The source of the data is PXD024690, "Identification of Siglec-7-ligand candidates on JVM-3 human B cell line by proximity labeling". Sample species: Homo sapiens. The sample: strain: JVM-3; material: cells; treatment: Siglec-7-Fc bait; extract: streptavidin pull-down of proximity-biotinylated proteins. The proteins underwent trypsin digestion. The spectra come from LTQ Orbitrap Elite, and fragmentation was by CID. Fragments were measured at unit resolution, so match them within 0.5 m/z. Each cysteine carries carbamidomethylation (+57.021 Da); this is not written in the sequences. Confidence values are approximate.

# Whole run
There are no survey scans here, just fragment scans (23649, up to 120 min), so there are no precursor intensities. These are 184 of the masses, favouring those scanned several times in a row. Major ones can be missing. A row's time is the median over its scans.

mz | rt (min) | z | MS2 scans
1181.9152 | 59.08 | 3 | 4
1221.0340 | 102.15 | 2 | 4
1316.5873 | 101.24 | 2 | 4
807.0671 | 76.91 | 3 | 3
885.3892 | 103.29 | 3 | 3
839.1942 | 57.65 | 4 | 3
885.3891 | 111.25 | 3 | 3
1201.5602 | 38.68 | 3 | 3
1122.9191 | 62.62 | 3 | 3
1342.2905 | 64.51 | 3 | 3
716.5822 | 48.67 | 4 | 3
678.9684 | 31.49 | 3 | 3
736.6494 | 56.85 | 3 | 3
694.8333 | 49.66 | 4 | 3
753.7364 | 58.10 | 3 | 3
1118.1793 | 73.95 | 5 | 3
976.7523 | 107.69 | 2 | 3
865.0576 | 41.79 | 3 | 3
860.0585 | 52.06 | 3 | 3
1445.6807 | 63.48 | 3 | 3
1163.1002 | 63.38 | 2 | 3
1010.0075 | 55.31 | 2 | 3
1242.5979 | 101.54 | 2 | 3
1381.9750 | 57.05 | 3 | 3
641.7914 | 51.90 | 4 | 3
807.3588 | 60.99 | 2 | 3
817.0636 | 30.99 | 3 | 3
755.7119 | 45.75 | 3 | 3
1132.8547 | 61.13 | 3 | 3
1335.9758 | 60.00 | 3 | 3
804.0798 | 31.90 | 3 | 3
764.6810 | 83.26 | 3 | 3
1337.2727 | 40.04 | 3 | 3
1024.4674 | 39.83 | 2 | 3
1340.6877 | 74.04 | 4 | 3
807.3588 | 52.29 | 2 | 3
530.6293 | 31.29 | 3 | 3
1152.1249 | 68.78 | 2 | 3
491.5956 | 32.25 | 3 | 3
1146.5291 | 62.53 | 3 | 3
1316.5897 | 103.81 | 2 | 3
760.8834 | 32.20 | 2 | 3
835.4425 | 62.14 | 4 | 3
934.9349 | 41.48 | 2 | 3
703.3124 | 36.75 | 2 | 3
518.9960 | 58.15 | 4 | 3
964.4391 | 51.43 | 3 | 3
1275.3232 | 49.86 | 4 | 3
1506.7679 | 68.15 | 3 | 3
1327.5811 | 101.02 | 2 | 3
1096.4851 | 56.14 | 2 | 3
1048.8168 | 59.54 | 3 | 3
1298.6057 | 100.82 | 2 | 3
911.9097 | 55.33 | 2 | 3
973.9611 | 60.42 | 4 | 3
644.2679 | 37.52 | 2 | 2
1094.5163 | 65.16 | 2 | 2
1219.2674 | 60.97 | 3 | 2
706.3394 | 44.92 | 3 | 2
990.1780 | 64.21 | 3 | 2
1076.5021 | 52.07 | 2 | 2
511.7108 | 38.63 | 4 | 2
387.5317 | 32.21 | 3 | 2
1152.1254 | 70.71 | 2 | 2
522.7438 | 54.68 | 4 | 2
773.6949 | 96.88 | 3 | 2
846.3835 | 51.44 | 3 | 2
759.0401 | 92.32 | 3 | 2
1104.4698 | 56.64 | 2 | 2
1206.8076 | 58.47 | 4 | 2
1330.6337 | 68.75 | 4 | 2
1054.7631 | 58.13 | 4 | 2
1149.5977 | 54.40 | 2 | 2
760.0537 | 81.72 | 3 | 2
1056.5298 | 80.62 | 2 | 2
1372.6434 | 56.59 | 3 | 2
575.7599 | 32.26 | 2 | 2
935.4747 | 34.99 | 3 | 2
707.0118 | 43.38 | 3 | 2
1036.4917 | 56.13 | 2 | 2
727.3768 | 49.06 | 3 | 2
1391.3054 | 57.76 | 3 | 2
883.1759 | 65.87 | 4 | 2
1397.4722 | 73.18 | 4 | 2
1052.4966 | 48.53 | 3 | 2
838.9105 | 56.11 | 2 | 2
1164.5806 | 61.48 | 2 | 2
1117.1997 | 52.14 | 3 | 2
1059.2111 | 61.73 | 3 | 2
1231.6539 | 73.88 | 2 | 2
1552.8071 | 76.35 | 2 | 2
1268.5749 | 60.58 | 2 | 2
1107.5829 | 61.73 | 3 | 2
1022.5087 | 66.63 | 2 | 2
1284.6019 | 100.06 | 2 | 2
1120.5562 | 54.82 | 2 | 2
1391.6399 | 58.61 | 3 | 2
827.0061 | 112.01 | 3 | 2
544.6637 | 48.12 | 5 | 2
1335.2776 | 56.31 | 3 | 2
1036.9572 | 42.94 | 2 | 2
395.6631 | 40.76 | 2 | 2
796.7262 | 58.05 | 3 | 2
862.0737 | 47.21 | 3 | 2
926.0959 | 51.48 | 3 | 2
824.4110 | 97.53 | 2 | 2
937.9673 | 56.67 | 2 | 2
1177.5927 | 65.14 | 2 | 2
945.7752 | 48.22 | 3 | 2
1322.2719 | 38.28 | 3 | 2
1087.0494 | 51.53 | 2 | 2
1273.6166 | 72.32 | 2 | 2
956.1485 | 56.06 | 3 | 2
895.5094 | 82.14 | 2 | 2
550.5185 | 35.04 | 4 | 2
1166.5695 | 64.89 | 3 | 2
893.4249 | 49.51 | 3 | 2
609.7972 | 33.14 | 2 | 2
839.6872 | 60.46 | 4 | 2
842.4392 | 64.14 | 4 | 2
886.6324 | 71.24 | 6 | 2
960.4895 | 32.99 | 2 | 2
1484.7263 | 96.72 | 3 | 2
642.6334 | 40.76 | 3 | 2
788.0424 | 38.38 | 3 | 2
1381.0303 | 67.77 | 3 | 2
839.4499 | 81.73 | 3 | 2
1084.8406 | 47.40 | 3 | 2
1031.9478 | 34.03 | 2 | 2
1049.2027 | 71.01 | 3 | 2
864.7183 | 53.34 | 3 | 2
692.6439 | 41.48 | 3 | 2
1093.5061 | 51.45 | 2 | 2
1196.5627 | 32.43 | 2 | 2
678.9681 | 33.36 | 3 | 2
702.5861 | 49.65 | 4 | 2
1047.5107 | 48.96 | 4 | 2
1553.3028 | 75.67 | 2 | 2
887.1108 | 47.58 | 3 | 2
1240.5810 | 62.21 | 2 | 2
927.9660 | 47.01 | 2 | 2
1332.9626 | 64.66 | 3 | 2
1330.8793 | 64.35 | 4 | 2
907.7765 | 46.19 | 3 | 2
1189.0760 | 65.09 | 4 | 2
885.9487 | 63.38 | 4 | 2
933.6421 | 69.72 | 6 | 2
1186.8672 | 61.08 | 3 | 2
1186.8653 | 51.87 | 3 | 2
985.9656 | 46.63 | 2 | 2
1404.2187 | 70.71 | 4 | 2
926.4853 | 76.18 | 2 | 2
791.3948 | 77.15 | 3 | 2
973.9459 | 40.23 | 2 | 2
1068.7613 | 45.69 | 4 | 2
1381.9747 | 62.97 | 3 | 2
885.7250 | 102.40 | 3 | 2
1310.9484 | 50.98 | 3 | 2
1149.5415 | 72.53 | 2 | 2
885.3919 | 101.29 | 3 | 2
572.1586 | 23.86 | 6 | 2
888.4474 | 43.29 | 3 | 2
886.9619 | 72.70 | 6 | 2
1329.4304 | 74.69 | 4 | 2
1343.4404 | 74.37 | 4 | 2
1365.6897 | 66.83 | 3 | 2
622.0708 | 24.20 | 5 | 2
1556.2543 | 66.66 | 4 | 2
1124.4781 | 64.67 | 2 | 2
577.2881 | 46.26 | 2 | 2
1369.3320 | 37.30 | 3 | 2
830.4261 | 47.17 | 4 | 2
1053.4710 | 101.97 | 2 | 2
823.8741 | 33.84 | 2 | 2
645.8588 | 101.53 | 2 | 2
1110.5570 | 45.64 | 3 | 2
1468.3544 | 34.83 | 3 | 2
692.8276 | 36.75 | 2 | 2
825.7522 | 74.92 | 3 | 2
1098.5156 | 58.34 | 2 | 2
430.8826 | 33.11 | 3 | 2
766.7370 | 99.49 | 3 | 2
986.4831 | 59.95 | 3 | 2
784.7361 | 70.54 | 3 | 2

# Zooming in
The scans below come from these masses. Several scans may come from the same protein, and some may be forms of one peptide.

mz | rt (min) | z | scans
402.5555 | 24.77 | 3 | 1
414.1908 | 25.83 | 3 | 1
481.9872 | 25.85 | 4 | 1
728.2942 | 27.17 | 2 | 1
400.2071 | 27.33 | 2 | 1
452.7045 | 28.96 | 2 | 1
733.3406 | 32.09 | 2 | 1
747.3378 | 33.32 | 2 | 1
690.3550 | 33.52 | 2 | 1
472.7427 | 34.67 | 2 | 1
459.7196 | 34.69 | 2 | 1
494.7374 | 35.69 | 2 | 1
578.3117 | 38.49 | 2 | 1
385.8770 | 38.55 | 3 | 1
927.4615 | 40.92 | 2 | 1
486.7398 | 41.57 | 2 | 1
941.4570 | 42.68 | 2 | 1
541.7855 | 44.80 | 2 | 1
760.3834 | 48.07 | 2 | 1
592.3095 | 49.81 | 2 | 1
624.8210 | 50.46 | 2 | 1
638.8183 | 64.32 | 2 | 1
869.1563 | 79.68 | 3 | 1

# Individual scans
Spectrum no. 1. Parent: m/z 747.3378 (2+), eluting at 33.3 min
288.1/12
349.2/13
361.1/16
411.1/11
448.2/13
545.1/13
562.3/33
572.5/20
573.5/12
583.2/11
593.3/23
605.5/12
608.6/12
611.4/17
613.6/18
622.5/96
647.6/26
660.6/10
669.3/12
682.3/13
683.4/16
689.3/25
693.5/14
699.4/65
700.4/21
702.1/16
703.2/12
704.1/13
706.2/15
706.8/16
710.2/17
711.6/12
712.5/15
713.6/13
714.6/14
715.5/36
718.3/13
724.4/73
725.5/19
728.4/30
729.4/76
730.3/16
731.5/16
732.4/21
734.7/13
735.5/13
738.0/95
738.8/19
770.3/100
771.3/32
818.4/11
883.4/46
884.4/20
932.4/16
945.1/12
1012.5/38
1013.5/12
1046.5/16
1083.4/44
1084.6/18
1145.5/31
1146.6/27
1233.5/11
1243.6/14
Leading candidate: SYCAEIAHNVSS(fo)K - uncertain, 45% or SYCAEIAHNVS(fo)SK - uncertain, 45%
The fragments leave the site open.
Fragment assignments (first sequence): y3 349.2; y4 448.2; y5 562.3; y6 699.4; y7 770.3; y8 883.4; y9 1012.5; y10 1083.4; y11 1243.6; y11++ 622.5; b3 411.1; b6 724.4; b8 932.4; b9 1046.5; b10 1145.5; y6-NH3 682.3; b5-H2O 593.3; a5 583.2; prec-H2O++ 738.0; y6 iso1 700.4; b6 iso1 725.5; y7 iso1 771.3; y8 iso1 884.4; y9 iso1 1013.5; y10 iso1 1084.6; b10 iso1 1146.6

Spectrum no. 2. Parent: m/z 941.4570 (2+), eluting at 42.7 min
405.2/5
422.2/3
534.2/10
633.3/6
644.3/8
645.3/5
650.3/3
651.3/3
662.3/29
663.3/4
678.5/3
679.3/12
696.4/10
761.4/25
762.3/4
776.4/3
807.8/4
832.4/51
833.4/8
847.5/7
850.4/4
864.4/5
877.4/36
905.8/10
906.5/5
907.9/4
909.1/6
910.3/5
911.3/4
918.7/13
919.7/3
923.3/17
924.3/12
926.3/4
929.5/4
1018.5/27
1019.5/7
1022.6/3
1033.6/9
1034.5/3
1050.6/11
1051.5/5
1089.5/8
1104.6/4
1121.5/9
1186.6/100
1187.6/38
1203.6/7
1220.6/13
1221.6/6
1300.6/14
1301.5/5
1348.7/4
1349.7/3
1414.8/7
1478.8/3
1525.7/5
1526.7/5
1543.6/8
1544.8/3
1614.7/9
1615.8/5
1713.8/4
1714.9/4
Leading candidate: APVAT(fo)NNPAWAVQEETR - probable, 90%
Fragment assignments: y3 405.2; y4 534.2; y5 662.3; y6 761.4; y7 832.4; y8 1018.5; y9 1089.5; y10 1186.6; y11 1300.6; y12 1414.8; y13 1543.6; y14 1614.7; y14++ 807.8; y15 1713.8; y16++ 905.8; b7 696.4; b9 864.4; b10 1050.6; b11 1121.5; b12 1220.6; b13 1348.7; y5-H2O 644.3; y13-H2O 1525.7; b7-NH3 679.3; b8-NH3 776.4; b9-NH3 847.5; b10-NH3 1033.6; b11-NH3 1104.6; b12-NH3 1203.6; a10 1022.6; y5 iso1 663.3; y6 iso1 762.3; y7 iso1 833.4; y8 iso1 1019.5; b10-NH3 iso1 1034.5; b10 iso1 1051.5; y10 iso1 1187.6; b12 iso1 1221.6; y11 iso1 1301.5; b13 iso1 1349.7; y13 iso1 1544.8; y14 iso1 1615.8; y15 iso1 1714.9

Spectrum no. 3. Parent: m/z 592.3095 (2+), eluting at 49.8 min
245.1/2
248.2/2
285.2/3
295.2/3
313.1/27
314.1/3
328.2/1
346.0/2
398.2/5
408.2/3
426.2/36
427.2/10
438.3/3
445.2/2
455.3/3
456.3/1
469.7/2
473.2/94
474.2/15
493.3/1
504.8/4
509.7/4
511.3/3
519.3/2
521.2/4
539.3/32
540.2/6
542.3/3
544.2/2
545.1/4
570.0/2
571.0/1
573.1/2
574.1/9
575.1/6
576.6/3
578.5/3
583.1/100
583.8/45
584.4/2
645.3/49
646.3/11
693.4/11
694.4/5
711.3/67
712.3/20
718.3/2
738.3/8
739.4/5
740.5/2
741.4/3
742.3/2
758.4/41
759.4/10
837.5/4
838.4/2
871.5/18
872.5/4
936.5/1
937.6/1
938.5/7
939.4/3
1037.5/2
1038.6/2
Leading candidate: (fo)-FHLLGDPQTK - probable, 85%
Fragment assignments: y4 473.2; y6 645.3; y7 758.4; y8 871.5; y9++ 504.8; b2 313.1; b3 426.2; b4 539.3; b6 711.3; b9 1037.5; y4-H2O 455.3; y7-NH3 741.4; b2-H2O 295.2; b3-H2O 408.2; b4-H2O 521.2; b6-H2O 693.4; a2 285.2; a3 398.2; a4 511.3; prec-H2O++ 583.1; b3 iso1 427.2; y4 iso1 474.2; b4 iso1 540.2; y6 iso1 646.3; b6-H2O iso1 694.4; b6 iso1 712.3; y7 iso1 759.4; y8 iso1 872.5

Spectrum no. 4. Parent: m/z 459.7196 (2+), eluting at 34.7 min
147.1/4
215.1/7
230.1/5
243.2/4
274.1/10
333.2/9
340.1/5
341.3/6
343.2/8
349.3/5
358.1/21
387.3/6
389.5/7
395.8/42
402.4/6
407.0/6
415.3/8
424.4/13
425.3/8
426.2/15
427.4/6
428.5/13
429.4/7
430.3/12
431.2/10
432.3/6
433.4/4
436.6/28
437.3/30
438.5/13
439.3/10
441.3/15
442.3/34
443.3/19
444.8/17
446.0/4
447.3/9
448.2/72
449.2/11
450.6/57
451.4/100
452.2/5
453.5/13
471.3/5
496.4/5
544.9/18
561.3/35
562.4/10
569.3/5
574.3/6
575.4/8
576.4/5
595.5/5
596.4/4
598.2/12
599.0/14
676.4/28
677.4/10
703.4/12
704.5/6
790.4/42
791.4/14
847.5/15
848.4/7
Leading candidate: AGNDIS(fo)WK - probable, 90%
Fragment assignments: y1 147.1; y2 333.2; y3 448.2; y4 561.3; y5 676.4; y6 790.4; y6++ 395.8; y7 847.5; y7++ 424.4; b3 243.2; b4 358.1; b5 471.3; y3-H2O 430.3; b4-H2O 340.1; b6-NH3 569.3; a3 215.1; prec-H2O++ 450.6; y3 iso1 449.2; y4 iso1 562.4; y5 iso1 677.4; y6 iso1 791.4; y7 iso1 848.4

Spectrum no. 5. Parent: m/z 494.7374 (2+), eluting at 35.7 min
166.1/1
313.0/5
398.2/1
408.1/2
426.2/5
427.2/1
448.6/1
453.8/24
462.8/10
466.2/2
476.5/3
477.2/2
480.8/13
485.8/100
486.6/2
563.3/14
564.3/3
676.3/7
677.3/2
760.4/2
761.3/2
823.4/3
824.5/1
Leading candidate: (fo)-HM(ox)LPSGFR - probable, 85%
Fragment assignments: y5 563.3; y6 676.3; y7 823.4; b1 166.1; b2 313.0; b3 426.2; b3-H2O 408.1; a3 398.2; prec-H2O++ 485.8; b3 iso1 427.2; y5 iso1 564.3; y6 iso1 677.3; y7 iso1 824.5

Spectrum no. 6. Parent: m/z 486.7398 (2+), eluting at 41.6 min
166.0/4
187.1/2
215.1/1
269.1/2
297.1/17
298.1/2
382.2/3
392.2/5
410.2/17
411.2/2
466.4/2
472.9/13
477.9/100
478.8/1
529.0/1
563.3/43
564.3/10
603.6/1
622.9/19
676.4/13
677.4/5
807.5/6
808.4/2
Relative to scan 5, this peptide measures about 16.00 Da lighter. The peaks in common include scan 5's b1, y5 and y6. Moved by the same mass: that scan's b2 to 297.1, b3 to 410.2, y7 to 807.5.
Leading candidate: (fo)-HMLPSGFR - probable, 85%
Fragment assignments: y5 563.3; y6 676.4; y7 807.5; b1 166.0; b2 297.1; b3 410.2; b3-H2O 392.2; a3 382.2; prec-H2O++ 477.9; b3 iso1 411.2; y5 iso1 564.3; y6 iso1 677.4; y7 iso1 808.4

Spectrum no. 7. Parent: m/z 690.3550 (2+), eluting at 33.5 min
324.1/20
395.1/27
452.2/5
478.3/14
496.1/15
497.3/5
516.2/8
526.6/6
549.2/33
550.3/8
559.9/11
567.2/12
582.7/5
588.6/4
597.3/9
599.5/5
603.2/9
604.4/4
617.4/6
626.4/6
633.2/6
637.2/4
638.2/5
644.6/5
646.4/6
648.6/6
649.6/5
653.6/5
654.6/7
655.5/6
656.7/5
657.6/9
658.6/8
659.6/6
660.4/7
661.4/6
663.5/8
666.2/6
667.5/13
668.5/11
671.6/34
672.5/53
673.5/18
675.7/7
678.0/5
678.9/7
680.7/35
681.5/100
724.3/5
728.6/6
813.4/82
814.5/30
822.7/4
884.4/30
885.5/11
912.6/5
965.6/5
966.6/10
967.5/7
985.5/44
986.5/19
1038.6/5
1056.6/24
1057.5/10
Leading candidate: (fo)-SAHATAPVNIAGSR - favoured, 75% or S(fo)AHATAPVNIAGSR - outside chance, 15%
The fragments leave the site open.
Fragment assignments (first sequence): y6 617.4; y8 813.4; y9 884.4; y10 985.5; y11 1056.6; y12++ 597.3; b3 324.1; b4 395.1; b5 496.1; b6 567.2; b12++ 559.9; y11-H2O 1038.6; b5-H2O 478.3; b6-H2O 549.2; prec-H2O++ 681.5; b5 iso1 497.3; b6-H2O iso1 550.3; y8 iso1 814.5; y9 iso1 885.5; y10 iso1 986.5; y11 iso1 1057.5

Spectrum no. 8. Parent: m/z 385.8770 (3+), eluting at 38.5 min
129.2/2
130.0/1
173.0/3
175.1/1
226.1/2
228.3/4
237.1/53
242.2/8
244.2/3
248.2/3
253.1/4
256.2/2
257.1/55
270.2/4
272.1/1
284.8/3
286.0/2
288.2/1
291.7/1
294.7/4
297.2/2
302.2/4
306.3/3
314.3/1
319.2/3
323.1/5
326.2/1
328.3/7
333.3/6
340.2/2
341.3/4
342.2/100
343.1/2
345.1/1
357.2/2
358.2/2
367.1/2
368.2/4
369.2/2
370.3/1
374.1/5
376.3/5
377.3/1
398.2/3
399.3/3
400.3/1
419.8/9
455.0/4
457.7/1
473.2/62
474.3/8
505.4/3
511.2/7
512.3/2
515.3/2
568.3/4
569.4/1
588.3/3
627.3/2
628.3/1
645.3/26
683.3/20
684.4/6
Relative to scan 3, this peptide measures about 28.00 Da lighter. Shared peaks include scan 3's y4 and y6. Moved by the same mass: that scan's b3 to 398.2, b4 to 511.2, b6 to 683.3.
Leading candidate: FHLLGDPQTK - secure, 99%
Fragment assignments: y2 248.2; y3 376.3; y4 473.2; y4++ 237.1; y5 588.3; y5++ 294.7; y6 645.3; y6++ 323.1; b3 398.2; b4 511.2; b5 568.3; b5++ 284.8; b6 683.3; b6++ 342.2; a2 257.1; y3 iso1 377.3; y4 iso1 474.3; b4 iso1 512.3; b5 iso1 569.4; b6 iso1 684.4

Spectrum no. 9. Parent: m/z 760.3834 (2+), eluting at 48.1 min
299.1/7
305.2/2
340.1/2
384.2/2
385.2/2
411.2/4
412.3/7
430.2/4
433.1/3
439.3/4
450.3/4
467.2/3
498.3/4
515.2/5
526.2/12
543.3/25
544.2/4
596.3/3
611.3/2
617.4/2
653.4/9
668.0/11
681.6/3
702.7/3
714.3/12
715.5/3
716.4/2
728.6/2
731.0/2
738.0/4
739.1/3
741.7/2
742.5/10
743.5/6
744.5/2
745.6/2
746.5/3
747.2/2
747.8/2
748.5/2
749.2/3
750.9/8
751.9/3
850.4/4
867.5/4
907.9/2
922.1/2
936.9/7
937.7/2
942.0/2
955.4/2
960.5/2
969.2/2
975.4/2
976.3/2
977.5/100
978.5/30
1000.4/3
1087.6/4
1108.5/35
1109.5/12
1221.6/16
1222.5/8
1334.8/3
Leading candidate: GQILMPNIGYGS(fo)NK - probable, 85%
Fragment assignments: y4 433.1; y5 596.3; y6 653.4; y9 977.5; y10 1108.5; y11 1221.6; y11++ 611.3; y12 1334.8; y12++ 668.0; b3 299.1; b4 412.3; b5 543.3; b8 867.5; b10 1087.6; y9-NH3 960.5; b5-NH3 526.2; b8-NH3 850.4; a4 384.2; b5 iso1 544.2; y9 iso1 978.5; y10 iso1 1109.5; y11 iso1 1222.5

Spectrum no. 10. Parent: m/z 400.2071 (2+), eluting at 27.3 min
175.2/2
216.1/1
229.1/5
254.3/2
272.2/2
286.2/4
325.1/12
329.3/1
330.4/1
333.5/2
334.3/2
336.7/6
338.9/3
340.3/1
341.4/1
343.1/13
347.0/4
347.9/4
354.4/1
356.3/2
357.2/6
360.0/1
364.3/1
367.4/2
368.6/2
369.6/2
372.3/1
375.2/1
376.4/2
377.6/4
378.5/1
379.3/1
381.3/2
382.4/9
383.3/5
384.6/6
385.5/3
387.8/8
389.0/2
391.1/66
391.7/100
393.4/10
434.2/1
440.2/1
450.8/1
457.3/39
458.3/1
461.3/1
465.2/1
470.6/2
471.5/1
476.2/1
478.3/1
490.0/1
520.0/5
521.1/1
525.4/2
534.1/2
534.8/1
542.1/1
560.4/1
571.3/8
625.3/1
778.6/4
Leading candidate: (fo)-VTNPNAR - probable, 90%
Fragment assignments: y4 457.3; y5 571.3; y5++ 286.2; y6++ 336.7; b3 343.1; b3-H2O 325.1; prec-H2O++ 391.1; y4 iso1 458.3

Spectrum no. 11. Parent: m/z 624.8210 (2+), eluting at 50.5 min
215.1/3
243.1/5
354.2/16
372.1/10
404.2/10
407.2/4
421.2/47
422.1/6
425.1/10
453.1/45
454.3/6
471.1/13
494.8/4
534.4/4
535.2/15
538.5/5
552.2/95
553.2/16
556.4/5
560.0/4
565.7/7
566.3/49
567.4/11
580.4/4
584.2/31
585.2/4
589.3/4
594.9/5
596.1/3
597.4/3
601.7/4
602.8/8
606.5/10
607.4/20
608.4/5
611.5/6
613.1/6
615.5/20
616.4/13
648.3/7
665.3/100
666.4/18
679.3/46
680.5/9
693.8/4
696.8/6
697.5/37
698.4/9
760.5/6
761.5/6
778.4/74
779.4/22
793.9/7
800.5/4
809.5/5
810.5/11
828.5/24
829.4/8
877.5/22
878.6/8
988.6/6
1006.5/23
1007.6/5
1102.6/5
Leading candidate: ELEVLLMCNK - secure, 99%
Fragment assignments: y3 421.2; y4 552.2; y5 665.3; y6 778.4; y7 877.5; y8 1006.5; b3 372.1; b4 471.1; b5 584.2; b6 697.5; b7 828.5; y3-NH3 404.2; y4-NH3 535.2; y5-NH3 648.3; b3-H2O 354.2; b4-H2O 453.1; b5-H2O 566.3; b6-H2O 679.3; b7-H2O 810.5; a2 215.1; a5 556.4; a7 800.5; y3 iso1 422.1; b4-H2O iso1 454.3; y4 iso1 553.2; b5-H2O iso1 567.4; b5 iso1 585.2; y5 iso1 666.4; b6-H2O iso1 680.5; b6 iso1 698.4; y6 iso1 779.4; b7 iso1 829.4; y7 iso1 878.6; y8 iso1 1007.6

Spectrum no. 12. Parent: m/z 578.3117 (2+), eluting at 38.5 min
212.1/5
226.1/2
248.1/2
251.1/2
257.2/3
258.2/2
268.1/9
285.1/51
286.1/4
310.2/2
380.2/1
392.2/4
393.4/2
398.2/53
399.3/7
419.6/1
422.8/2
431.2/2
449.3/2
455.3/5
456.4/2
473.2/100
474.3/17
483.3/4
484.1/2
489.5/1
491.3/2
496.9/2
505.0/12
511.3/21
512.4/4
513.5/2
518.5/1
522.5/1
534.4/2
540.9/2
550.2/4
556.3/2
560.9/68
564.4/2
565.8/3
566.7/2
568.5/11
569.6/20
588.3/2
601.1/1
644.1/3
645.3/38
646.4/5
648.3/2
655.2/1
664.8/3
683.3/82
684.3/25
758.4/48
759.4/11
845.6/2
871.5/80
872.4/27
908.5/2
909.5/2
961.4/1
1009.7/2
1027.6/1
Same neutral mass as scan 8, in a different charge state and at about the same time. Shared peaks include that scan's b3, b4, b6, y2, y4 and y6.
Leading candidate: FHLLGDPQTK - secure, 99%
Fragment assignments: y2 248.1; y4 473.2; y6 645.3; y7 758.4; y8 871.5; y9++ 505.0; b2 285.1; b3 398.2; b4 511.3; b6 683.3; b8 908.5; b2-NH3 268.1; b5-H2O 550.2; a2 257.2; a4 483.3; b3 iso1 399.3; y4 iso1 474.3; b4 iso1 512.4; y6 iso1 646.4; b6 iso1 684.3; y7 iso1 759.4; y8 iso1 872.4

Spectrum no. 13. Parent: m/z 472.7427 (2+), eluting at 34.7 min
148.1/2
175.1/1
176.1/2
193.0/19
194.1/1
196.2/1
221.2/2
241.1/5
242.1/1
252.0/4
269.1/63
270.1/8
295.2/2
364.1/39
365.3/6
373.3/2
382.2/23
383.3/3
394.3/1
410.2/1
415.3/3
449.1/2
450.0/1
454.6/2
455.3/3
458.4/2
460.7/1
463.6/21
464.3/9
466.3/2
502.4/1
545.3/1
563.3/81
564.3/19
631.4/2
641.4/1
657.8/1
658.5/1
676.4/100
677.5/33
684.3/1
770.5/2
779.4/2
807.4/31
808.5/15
Compared with scan 6, this peptide measures about 27.99 Da lighter. Shared peaks include scan 6's y5, y6 and y7. Shifted by that mass: that scan's b2 to 269.1, b3 to 382.2.
Leading candidate: HMLPSGFR - secure, 98%
Fragment assignments: y5 563.3; y6 676.4; y7 807.4; b2 269.1; b3 382.2; b7 770.5; b2-NH3 252.0; b3-H2O 364.1; a2 241.1; prec-H2O++ 463.6; b3-H2O iso1 365.3; b3 iso1 383.3; y5 iso1 564.3; y6 iso1 677.5; y7 iso1 808.5

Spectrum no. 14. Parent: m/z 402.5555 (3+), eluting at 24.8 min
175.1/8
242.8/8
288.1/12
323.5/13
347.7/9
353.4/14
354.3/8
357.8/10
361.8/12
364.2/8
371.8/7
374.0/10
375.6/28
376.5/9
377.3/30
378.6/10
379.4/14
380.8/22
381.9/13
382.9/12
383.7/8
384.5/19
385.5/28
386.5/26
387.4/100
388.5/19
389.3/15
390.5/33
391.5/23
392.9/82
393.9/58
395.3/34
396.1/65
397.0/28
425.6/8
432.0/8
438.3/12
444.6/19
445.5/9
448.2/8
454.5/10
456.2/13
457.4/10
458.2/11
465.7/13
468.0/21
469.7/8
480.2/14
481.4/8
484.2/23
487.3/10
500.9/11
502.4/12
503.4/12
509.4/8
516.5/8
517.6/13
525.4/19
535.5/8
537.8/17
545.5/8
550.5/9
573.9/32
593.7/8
Leading candidate: RRPSPQPS(fo)PR - uncertain, 55% or RRPS(fo)PQPSPR - outside chance, 20%
The fragments leave the site open.
Fragment assignments (first sequence): y1 175.1; y3 387.4; y4 484.2; y4++ 242.8; y9++ 525.4; b6++ 361.8; b8++ 468.0; y3 iso1 388.5

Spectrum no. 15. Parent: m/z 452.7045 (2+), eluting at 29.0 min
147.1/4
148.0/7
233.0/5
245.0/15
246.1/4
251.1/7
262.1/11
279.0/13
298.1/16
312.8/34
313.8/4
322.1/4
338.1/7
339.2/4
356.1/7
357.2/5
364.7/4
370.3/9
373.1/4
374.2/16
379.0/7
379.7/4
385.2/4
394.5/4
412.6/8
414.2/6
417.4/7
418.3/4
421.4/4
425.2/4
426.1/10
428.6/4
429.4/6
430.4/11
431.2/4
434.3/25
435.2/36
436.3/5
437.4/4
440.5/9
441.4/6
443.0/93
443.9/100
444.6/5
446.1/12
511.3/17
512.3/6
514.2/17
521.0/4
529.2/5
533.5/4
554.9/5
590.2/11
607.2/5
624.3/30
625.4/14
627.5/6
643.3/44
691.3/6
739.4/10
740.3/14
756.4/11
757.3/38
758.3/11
Leading candidate: (fo)-LRSEENE - probable, 85%
Fragment assignments: y1 148.0; y2 262.1; y5 607.2; b2 298.1; b3 385.2; b4 514.2; b5 643.3; b6 757.3; y2-NH3 245.0; y5-NH3 590.2; b6-H2O 739.4; b6-NH3 740.3; prec-H2O++ 443.9; b6 iso1 758.3

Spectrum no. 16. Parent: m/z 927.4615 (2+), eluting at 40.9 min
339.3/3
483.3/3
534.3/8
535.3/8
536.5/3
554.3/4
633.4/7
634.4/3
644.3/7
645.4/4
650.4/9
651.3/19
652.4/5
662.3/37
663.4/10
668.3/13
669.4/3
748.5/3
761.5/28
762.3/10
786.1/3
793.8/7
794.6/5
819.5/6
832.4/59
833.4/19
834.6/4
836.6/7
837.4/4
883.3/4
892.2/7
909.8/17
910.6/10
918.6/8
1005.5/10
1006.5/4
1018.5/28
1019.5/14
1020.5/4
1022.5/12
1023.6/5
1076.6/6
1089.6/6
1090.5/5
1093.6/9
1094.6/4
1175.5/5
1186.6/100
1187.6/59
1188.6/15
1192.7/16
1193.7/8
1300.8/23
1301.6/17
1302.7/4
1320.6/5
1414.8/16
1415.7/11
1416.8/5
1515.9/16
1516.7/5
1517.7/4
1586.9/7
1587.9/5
Against scan 2, the neutral mass is about 27.99 Da lighter. Shared peaks include that scan's y5, y6, y7, y8, y9, y10, y11 and y12. Shifted by that mass: scan 2's b7 to 668.3, b9 to 836.6, b10 to 1022.5, b11 to 1093.6, b12 to 1192.7.
Leading candidate: APVATNNPAWAVQEETR - secure, 99%
Fragment assignments: y4 534.3; y5 662.3; y6 761.5; y7 832.4; y8 1018.5; y9 1089.6; y10 1186.6; y11 1300.8; y12 1414.8; y13 1515.9; y14 1586.9; y16++ 892.2; b4 339.3; b6 554.3; b7 668.3; b9 836.6; b10 1022.5; b11 1093.6; b12 1192.7; b13 1320.6; y5-H2O 644.3; b7-H2O 650.4; b7-NH3 651.3; b8-NH3 748.5; b9-NH3 819.5; b10-NH3 1005.5; b11-NH3 1076.6; prec-H2O++ 918.6; b7-NH3 iso1 652.4; y5 iso1 663.4; b7 iso1 669.4; y6 iso1 762.3; y7 iso1 833.4; b9 iso1 837.4; b10-NH3 iso1 1006.5; y8 iso1 1019.5; b10 iso1 1023.6; y9 iso1 1090.5; b11 iso1 1094.6; y10 iso1 1187.6; b12 iso1 1193.7; y11 iso1 1301.6; y12 iso1 1415.7; y13 iso1 1516.7; y14 iso1 1587.9

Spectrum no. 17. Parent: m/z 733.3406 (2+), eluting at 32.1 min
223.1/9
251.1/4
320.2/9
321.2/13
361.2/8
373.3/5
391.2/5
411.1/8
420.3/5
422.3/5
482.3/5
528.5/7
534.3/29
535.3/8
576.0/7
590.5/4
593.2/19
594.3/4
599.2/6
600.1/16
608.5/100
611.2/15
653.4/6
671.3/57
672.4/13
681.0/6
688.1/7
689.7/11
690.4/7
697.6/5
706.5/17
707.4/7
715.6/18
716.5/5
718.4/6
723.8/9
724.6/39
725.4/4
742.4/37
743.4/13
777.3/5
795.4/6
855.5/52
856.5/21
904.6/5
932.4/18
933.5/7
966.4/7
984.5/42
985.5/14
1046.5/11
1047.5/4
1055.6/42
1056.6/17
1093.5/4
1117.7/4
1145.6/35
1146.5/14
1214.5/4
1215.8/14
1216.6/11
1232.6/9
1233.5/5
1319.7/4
Leading candidate: SYCAEIAHNVSSK - secure, 99%
Fragment assignments: y3 321.2; y4 420.3; y5 534.3; y6 671.3; y7 742.4; y8 855.5; y9 984.5; y10 1055.6; y10++ 528.5; y11 1215.8; y11++ 608.5; y12++ 689.7; b2 251.1; b3 411.1; b4 482.3; b5 611.2; b7 795.4; b8 932.4; b9 1046.5; b10 1145.6; b11 1232.6; y6-H2O 653.4; b5-H2O 593.2; b6-H2O 706.5; b7-H2O 777.3; b11-H2O 1214.5; a2 223.1; prec-H2O++ 724.6; y5 iso1 535.3; b5-H2O iso1 594.3; y6 iso1 672.4; b6-H2O iso1 707.4; y7 iso1 743.4; y8 iso1 856.5; b8 iso1 933.5; y9 iso1 985.5; b9 iso1 1047.5; y10 iso1 1056.6; b10 iso1 1146.5; y11 iso1 1216.6; b11 iso1 1233.5

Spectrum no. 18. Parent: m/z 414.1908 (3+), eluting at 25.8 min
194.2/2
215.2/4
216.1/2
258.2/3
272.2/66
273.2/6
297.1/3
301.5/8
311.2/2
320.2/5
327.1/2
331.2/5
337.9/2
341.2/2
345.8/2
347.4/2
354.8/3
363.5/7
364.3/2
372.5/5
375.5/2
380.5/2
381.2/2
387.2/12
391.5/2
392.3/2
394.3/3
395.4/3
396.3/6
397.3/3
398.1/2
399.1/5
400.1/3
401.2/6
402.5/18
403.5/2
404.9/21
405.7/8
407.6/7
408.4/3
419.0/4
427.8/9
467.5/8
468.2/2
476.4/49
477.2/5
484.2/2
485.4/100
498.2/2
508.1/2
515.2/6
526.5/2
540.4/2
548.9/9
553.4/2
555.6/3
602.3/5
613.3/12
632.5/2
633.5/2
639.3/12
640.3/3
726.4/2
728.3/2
Leading candidate: GSDHLESQDPR - secure, 99%
Fragment assignments: y2 272.2; y3 387.2; y4 515.2; y5 602.3; y5++ 301.5; y9++ 548.9; b6 639.3; b6++ 320.2; b7 726.4; b8++ 427.8; b9++ 485.4; b9-H2O++ 476.4; b6 iso1 640.3

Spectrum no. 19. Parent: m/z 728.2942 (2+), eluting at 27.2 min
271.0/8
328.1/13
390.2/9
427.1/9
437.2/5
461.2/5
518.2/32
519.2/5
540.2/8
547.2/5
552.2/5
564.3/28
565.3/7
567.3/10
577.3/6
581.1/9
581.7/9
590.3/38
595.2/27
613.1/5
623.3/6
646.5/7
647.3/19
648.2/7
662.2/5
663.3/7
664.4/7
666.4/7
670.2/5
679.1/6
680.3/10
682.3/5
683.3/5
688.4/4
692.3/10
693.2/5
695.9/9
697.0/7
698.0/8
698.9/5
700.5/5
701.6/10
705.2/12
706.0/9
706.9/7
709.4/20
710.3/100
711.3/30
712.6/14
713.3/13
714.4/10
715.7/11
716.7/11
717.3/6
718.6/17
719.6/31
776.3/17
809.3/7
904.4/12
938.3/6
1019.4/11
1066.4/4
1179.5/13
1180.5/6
Leading candidate: FECDQEEGANTR - secure, 99%
Fragment assignments: y3 390.2; y4 461.2; y5 518.2; y6 647.3; y7 776.3; y8 904.4; y9 1019.4; y10 1179.5; y10++ 590.3; b3 437.2; b4 552.2; b5 680.3; b6 809.3; b7 938.3; b9 1066.4; b5-H2O 662.2; b5-NH3 663.3; prec-H2O++ 719.6; y5 iso1 519.2; y6 iso1 648.2

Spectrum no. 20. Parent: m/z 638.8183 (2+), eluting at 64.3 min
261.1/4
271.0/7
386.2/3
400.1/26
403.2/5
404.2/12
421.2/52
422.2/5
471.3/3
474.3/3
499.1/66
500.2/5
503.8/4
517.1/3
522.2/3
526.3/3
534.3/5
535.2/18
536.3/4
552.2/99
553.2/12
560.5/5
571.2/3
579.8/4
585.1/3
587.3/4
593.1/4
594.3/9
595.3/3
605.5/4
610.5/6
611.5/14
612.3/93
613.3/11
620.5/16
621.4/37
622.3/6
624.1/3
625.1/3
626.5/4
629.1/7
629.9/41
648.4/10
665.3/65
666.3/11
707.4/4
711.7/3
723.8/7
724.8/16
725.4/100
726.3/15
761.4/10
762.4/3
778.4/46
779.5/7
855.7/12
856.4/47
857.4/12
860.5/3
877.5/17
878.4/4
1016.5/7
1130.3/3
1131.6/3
Against scan 11, the neutral mass is about 27.99 Da heavier. The peaks in common include that scan's y3, y4, y5, y6 and y7. Moved by the same mass: scan 11's b3 to 400.1, b4 to 499.1, b5 to 612.3, b6 to 725.4, b7 to 856.4.
Leading candidate: (fo)-ELEVLLMCNK - probable, 90%
Fragment assignments: y2 261.1; y3 421.2; y4 552.2; y5 665.3; y6 778.4; y7 877.5; y8++ 503.8; y9++ 560.5; b2 271.0; b3 400.1; b4 499.1; b5 612.3; b6 725.4; b7 856.4; b8 1016.5; y3-H2O 403.2; y3-NH3 404.2; y4-NH3 535.2; y6-NH3 761.4; y7-NH3 860.5; b5-H2O 594.3; b6-H2O 707.4; a4 471.3; prec-H2O++ 629.9; y3 iso1 422.2; b4 iso1 500.2; y4-NH3 iso1 536.3; y4 iso1 553.2; b5-H2O iso1 595.3; b5 iso1 613.3; y5 iso1 666.3; b6 iso1 726.3; y6-NH3 iso1 762.4; y6 iso1 779.5; b7 iso1 857.4; y7 iso1 878.4

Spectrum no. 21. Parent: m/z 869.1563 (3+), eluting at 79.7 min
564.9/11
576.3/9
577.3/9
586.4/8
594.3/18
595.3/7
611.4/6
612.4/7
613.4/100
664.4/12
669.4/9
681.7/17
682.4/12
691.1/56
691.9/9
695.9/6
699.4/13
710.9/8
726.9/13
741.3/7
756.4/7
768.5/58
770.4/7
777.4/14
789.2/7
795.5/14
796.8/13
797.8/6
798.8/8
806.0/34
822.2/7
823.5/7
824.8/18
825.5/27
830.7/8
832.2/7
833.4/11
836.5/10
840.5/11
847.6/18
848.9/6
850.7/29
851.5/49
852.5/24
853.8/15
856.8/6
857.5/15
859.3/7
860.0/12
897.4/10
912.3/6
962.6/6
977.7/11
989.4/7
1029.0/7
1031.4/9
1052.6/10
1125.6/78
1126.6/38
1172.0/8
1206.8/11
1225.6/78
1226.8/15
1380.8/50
Leading candidate: (fo)-IALALTAISLGTARPPPSMSAAGLAAR - outside chance, 35%
Fragment assignments: y9 847.6; y11 1031.4; y12++ 564.9; y13 1225.6; y13++ 613.4; y14++ 691.9; y15++ 726.9; y17++ 806.0; y20++ 962.6; b6 611.4; b7 682.4; b8 795.5; b11 1052.6; b14 1380.8; b14++ 691.1; b17++ 836.5; y7-NH3 612.4; y16-H2O++ 768.5; b7-H2O 664.4; b10-H2O 977.7; y8-NH3 or y22+++ 699.4; y16++ or b8-H2O 777.4; y13 iso1 1226.8

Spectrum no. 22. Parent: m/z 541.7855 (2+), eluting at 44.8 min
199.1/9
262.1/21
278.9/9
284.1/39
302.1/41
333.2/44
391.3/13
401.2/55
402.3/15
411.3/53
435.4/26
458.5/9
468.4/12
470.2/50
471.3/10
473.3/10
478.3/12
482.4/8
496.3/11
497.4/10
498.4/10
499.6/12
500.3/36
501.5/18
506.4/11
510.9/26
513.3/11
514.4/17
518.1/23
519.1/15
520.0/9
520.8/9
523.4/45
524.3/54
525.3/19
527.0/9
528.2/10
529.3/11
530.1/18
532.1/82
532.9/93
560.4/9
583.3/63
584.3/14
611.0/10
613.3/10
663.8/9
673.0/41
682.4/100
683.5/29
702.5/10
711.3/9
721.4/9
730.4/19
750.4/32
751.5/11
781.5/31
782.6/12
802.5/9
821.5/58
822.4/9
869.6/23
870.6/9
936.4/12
Leading candidate: GS(fo)EVVIHWK - uncertain, 40% or (fo)-GSEVVIHWK - uncertain, 40%
The fragments leave the site open.
Fragment assignments (first sequence): y2 333.2; y3 470.2; y4 583.3; y5 682.4; y6 781.5; y6++ 391.3; y8++ 513.3; b3 302.1; b4 401.2; b5 500.3; b6 613.3; b7 750.4; b8 936.4; b3-H2O 284.1; prec-H2O++ 532.9; b4 iso1 402.3; y3 iso1 471.3; y4 iso1 584.3; y5 iso1 683.5; b7 iso1 751.5; y6 iso1 782.6

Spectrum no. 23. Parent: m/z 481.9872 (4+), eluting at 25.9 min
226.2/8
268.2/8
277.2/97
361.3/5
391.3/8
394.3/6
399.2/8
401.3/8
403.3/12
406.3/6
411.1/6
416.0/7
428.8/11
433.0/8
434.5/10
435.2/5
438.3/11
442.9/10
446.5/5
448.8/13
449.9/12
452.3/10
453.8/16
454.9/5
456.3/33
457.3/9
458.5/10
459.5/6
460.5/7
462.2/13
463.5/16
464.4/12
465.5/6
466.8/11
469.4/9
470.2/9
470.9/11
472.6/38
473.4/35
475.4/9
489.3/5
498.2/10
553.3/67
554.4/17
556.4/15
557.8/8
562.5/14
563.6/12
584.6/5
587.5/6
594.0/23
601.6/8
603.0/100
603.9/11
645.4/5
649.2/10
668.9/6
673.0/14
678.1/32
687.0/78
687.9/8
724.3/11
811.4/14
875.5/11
Leading candidate: (fo)-HASSSPESPKPAPAPGSHR - favoured, 70% or HAS(fo)SSPESPKPAPAPGSHR - outside chance, 5% or HASS(fo)SPESPKPAPAPGSHR - outside chance, 5%
The fragments leave the site open.
Fragment assignments (first sequence): y3 399.2; y4 456.3; y5 553.3; y5++ 277.2; y7++ 361.3; y12++ 601.6; y18+++ 587.5; b4 411.1; b5 498.2; b7 724.3; b8 811.4; b8++ 406.3; b12++ 603.0; b14++ 687.0; b12-H2O++ 594.0; b14-H2O++ 678.1; y4 iso1 457.3; y5 iso1 554.4

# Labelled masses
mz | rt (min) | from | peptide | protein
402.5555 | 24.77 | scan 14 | RRPSPQPS(fo)PR (uncertain) | SRRM2, if the peptide is right
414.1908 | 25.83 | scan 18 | GSDHLESQDPR | HHLA2
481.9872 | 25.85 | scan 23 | (fo)-HASSSPESPKPAPAPGSHR (site uncertain) | SRRM2
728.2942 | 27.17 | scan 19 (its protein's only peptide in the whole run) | FECDQEEGANTR | IL3RA (rests on one peptide)
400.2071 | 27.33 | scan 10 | (fo)-VTNPNAR | RPL32
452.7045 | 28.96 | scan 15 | (fo)-LRSEENE | RPL32
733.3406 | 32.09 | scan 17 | SYCAEIAHNVSSK | RPL32
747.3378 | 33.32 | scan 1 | SYCAEIAHNVSS(fo)K (site uncertain) | RPL32
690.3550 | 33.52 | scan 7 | (fo)-SAHATAPVNIAGSR (site uncertain) | SRRM2
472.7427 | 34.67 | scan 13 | HMLPSGFR | RPL32
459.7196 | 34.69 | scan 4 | AGNDIS(fo)WK | SIGLEC7
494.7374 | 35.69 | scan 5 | (fo)-HM(ox)LPSGFR | RPL32
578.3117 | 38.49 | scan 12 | FHLLGDPQTK | SIGLEC7
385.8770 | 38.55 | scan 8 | FHLLGDPQTK | SIGLEC7
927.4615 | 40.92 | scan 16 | APVATNNPAWAVQEETR | SIGLEC7
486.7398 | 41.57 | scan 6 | (fo)-HMLPSGFR | RPL32
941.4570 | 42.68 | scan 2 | APVAT(fo)NNPAWAVQEETR | SIGLEC7
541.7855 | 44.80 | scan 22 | GS(fo)EVVIHWK (site uncertain) | HHLA2
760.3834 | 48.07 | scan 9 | GQILMPNIGYGS(fo)NK | RPL32
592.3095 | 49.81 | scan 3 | (fo)-FHLLGDPQTK | SIGLEC7
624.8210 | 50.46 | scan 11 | ELEVLLMCNK | RPL32
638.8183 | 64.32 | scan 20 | (fo)-ELEVLLMCNK | RPL32
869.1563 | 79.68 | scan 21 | (fo)-IALALTAISLGTARPPPSMSAAGLAAR (only a guess) | SRRM2, if the peptide is right

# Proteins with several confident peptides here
- Scans 1, 5, 6, 9, 10, 11, 13, 15, 17 and 20: 6 peptides of Large ribosomal subunit protein eL32 (RPL32, P62910). These scans cover residues 51-64, 68-75, 84-106 and 122-135 of its 135 residues.
- Scans 2, 3, 4, 8, 12 and 16: 3 peptides of Sialic acid-binding Ig-like lectin 7 (SIGLEC7, Q9Y286). These scans cover residues 68-92 and 95-104 of its 467 residues.
- Scans 7 and 23: 2 peptides of Serine/arginine repetitive matrix protein 2 (SRRM2, Q9UQ35). These scans cover residues 433-451 and 2343-2356 of its 2752 residues. Scans 14 and 21 may belong here too.
- Scans 18 and 22: 2 peptides of HERV-H LTR-associating protein 2 (HHLA2, Q9UM44). These scans cover residues 56-64 and 77-87 of its 414 residues.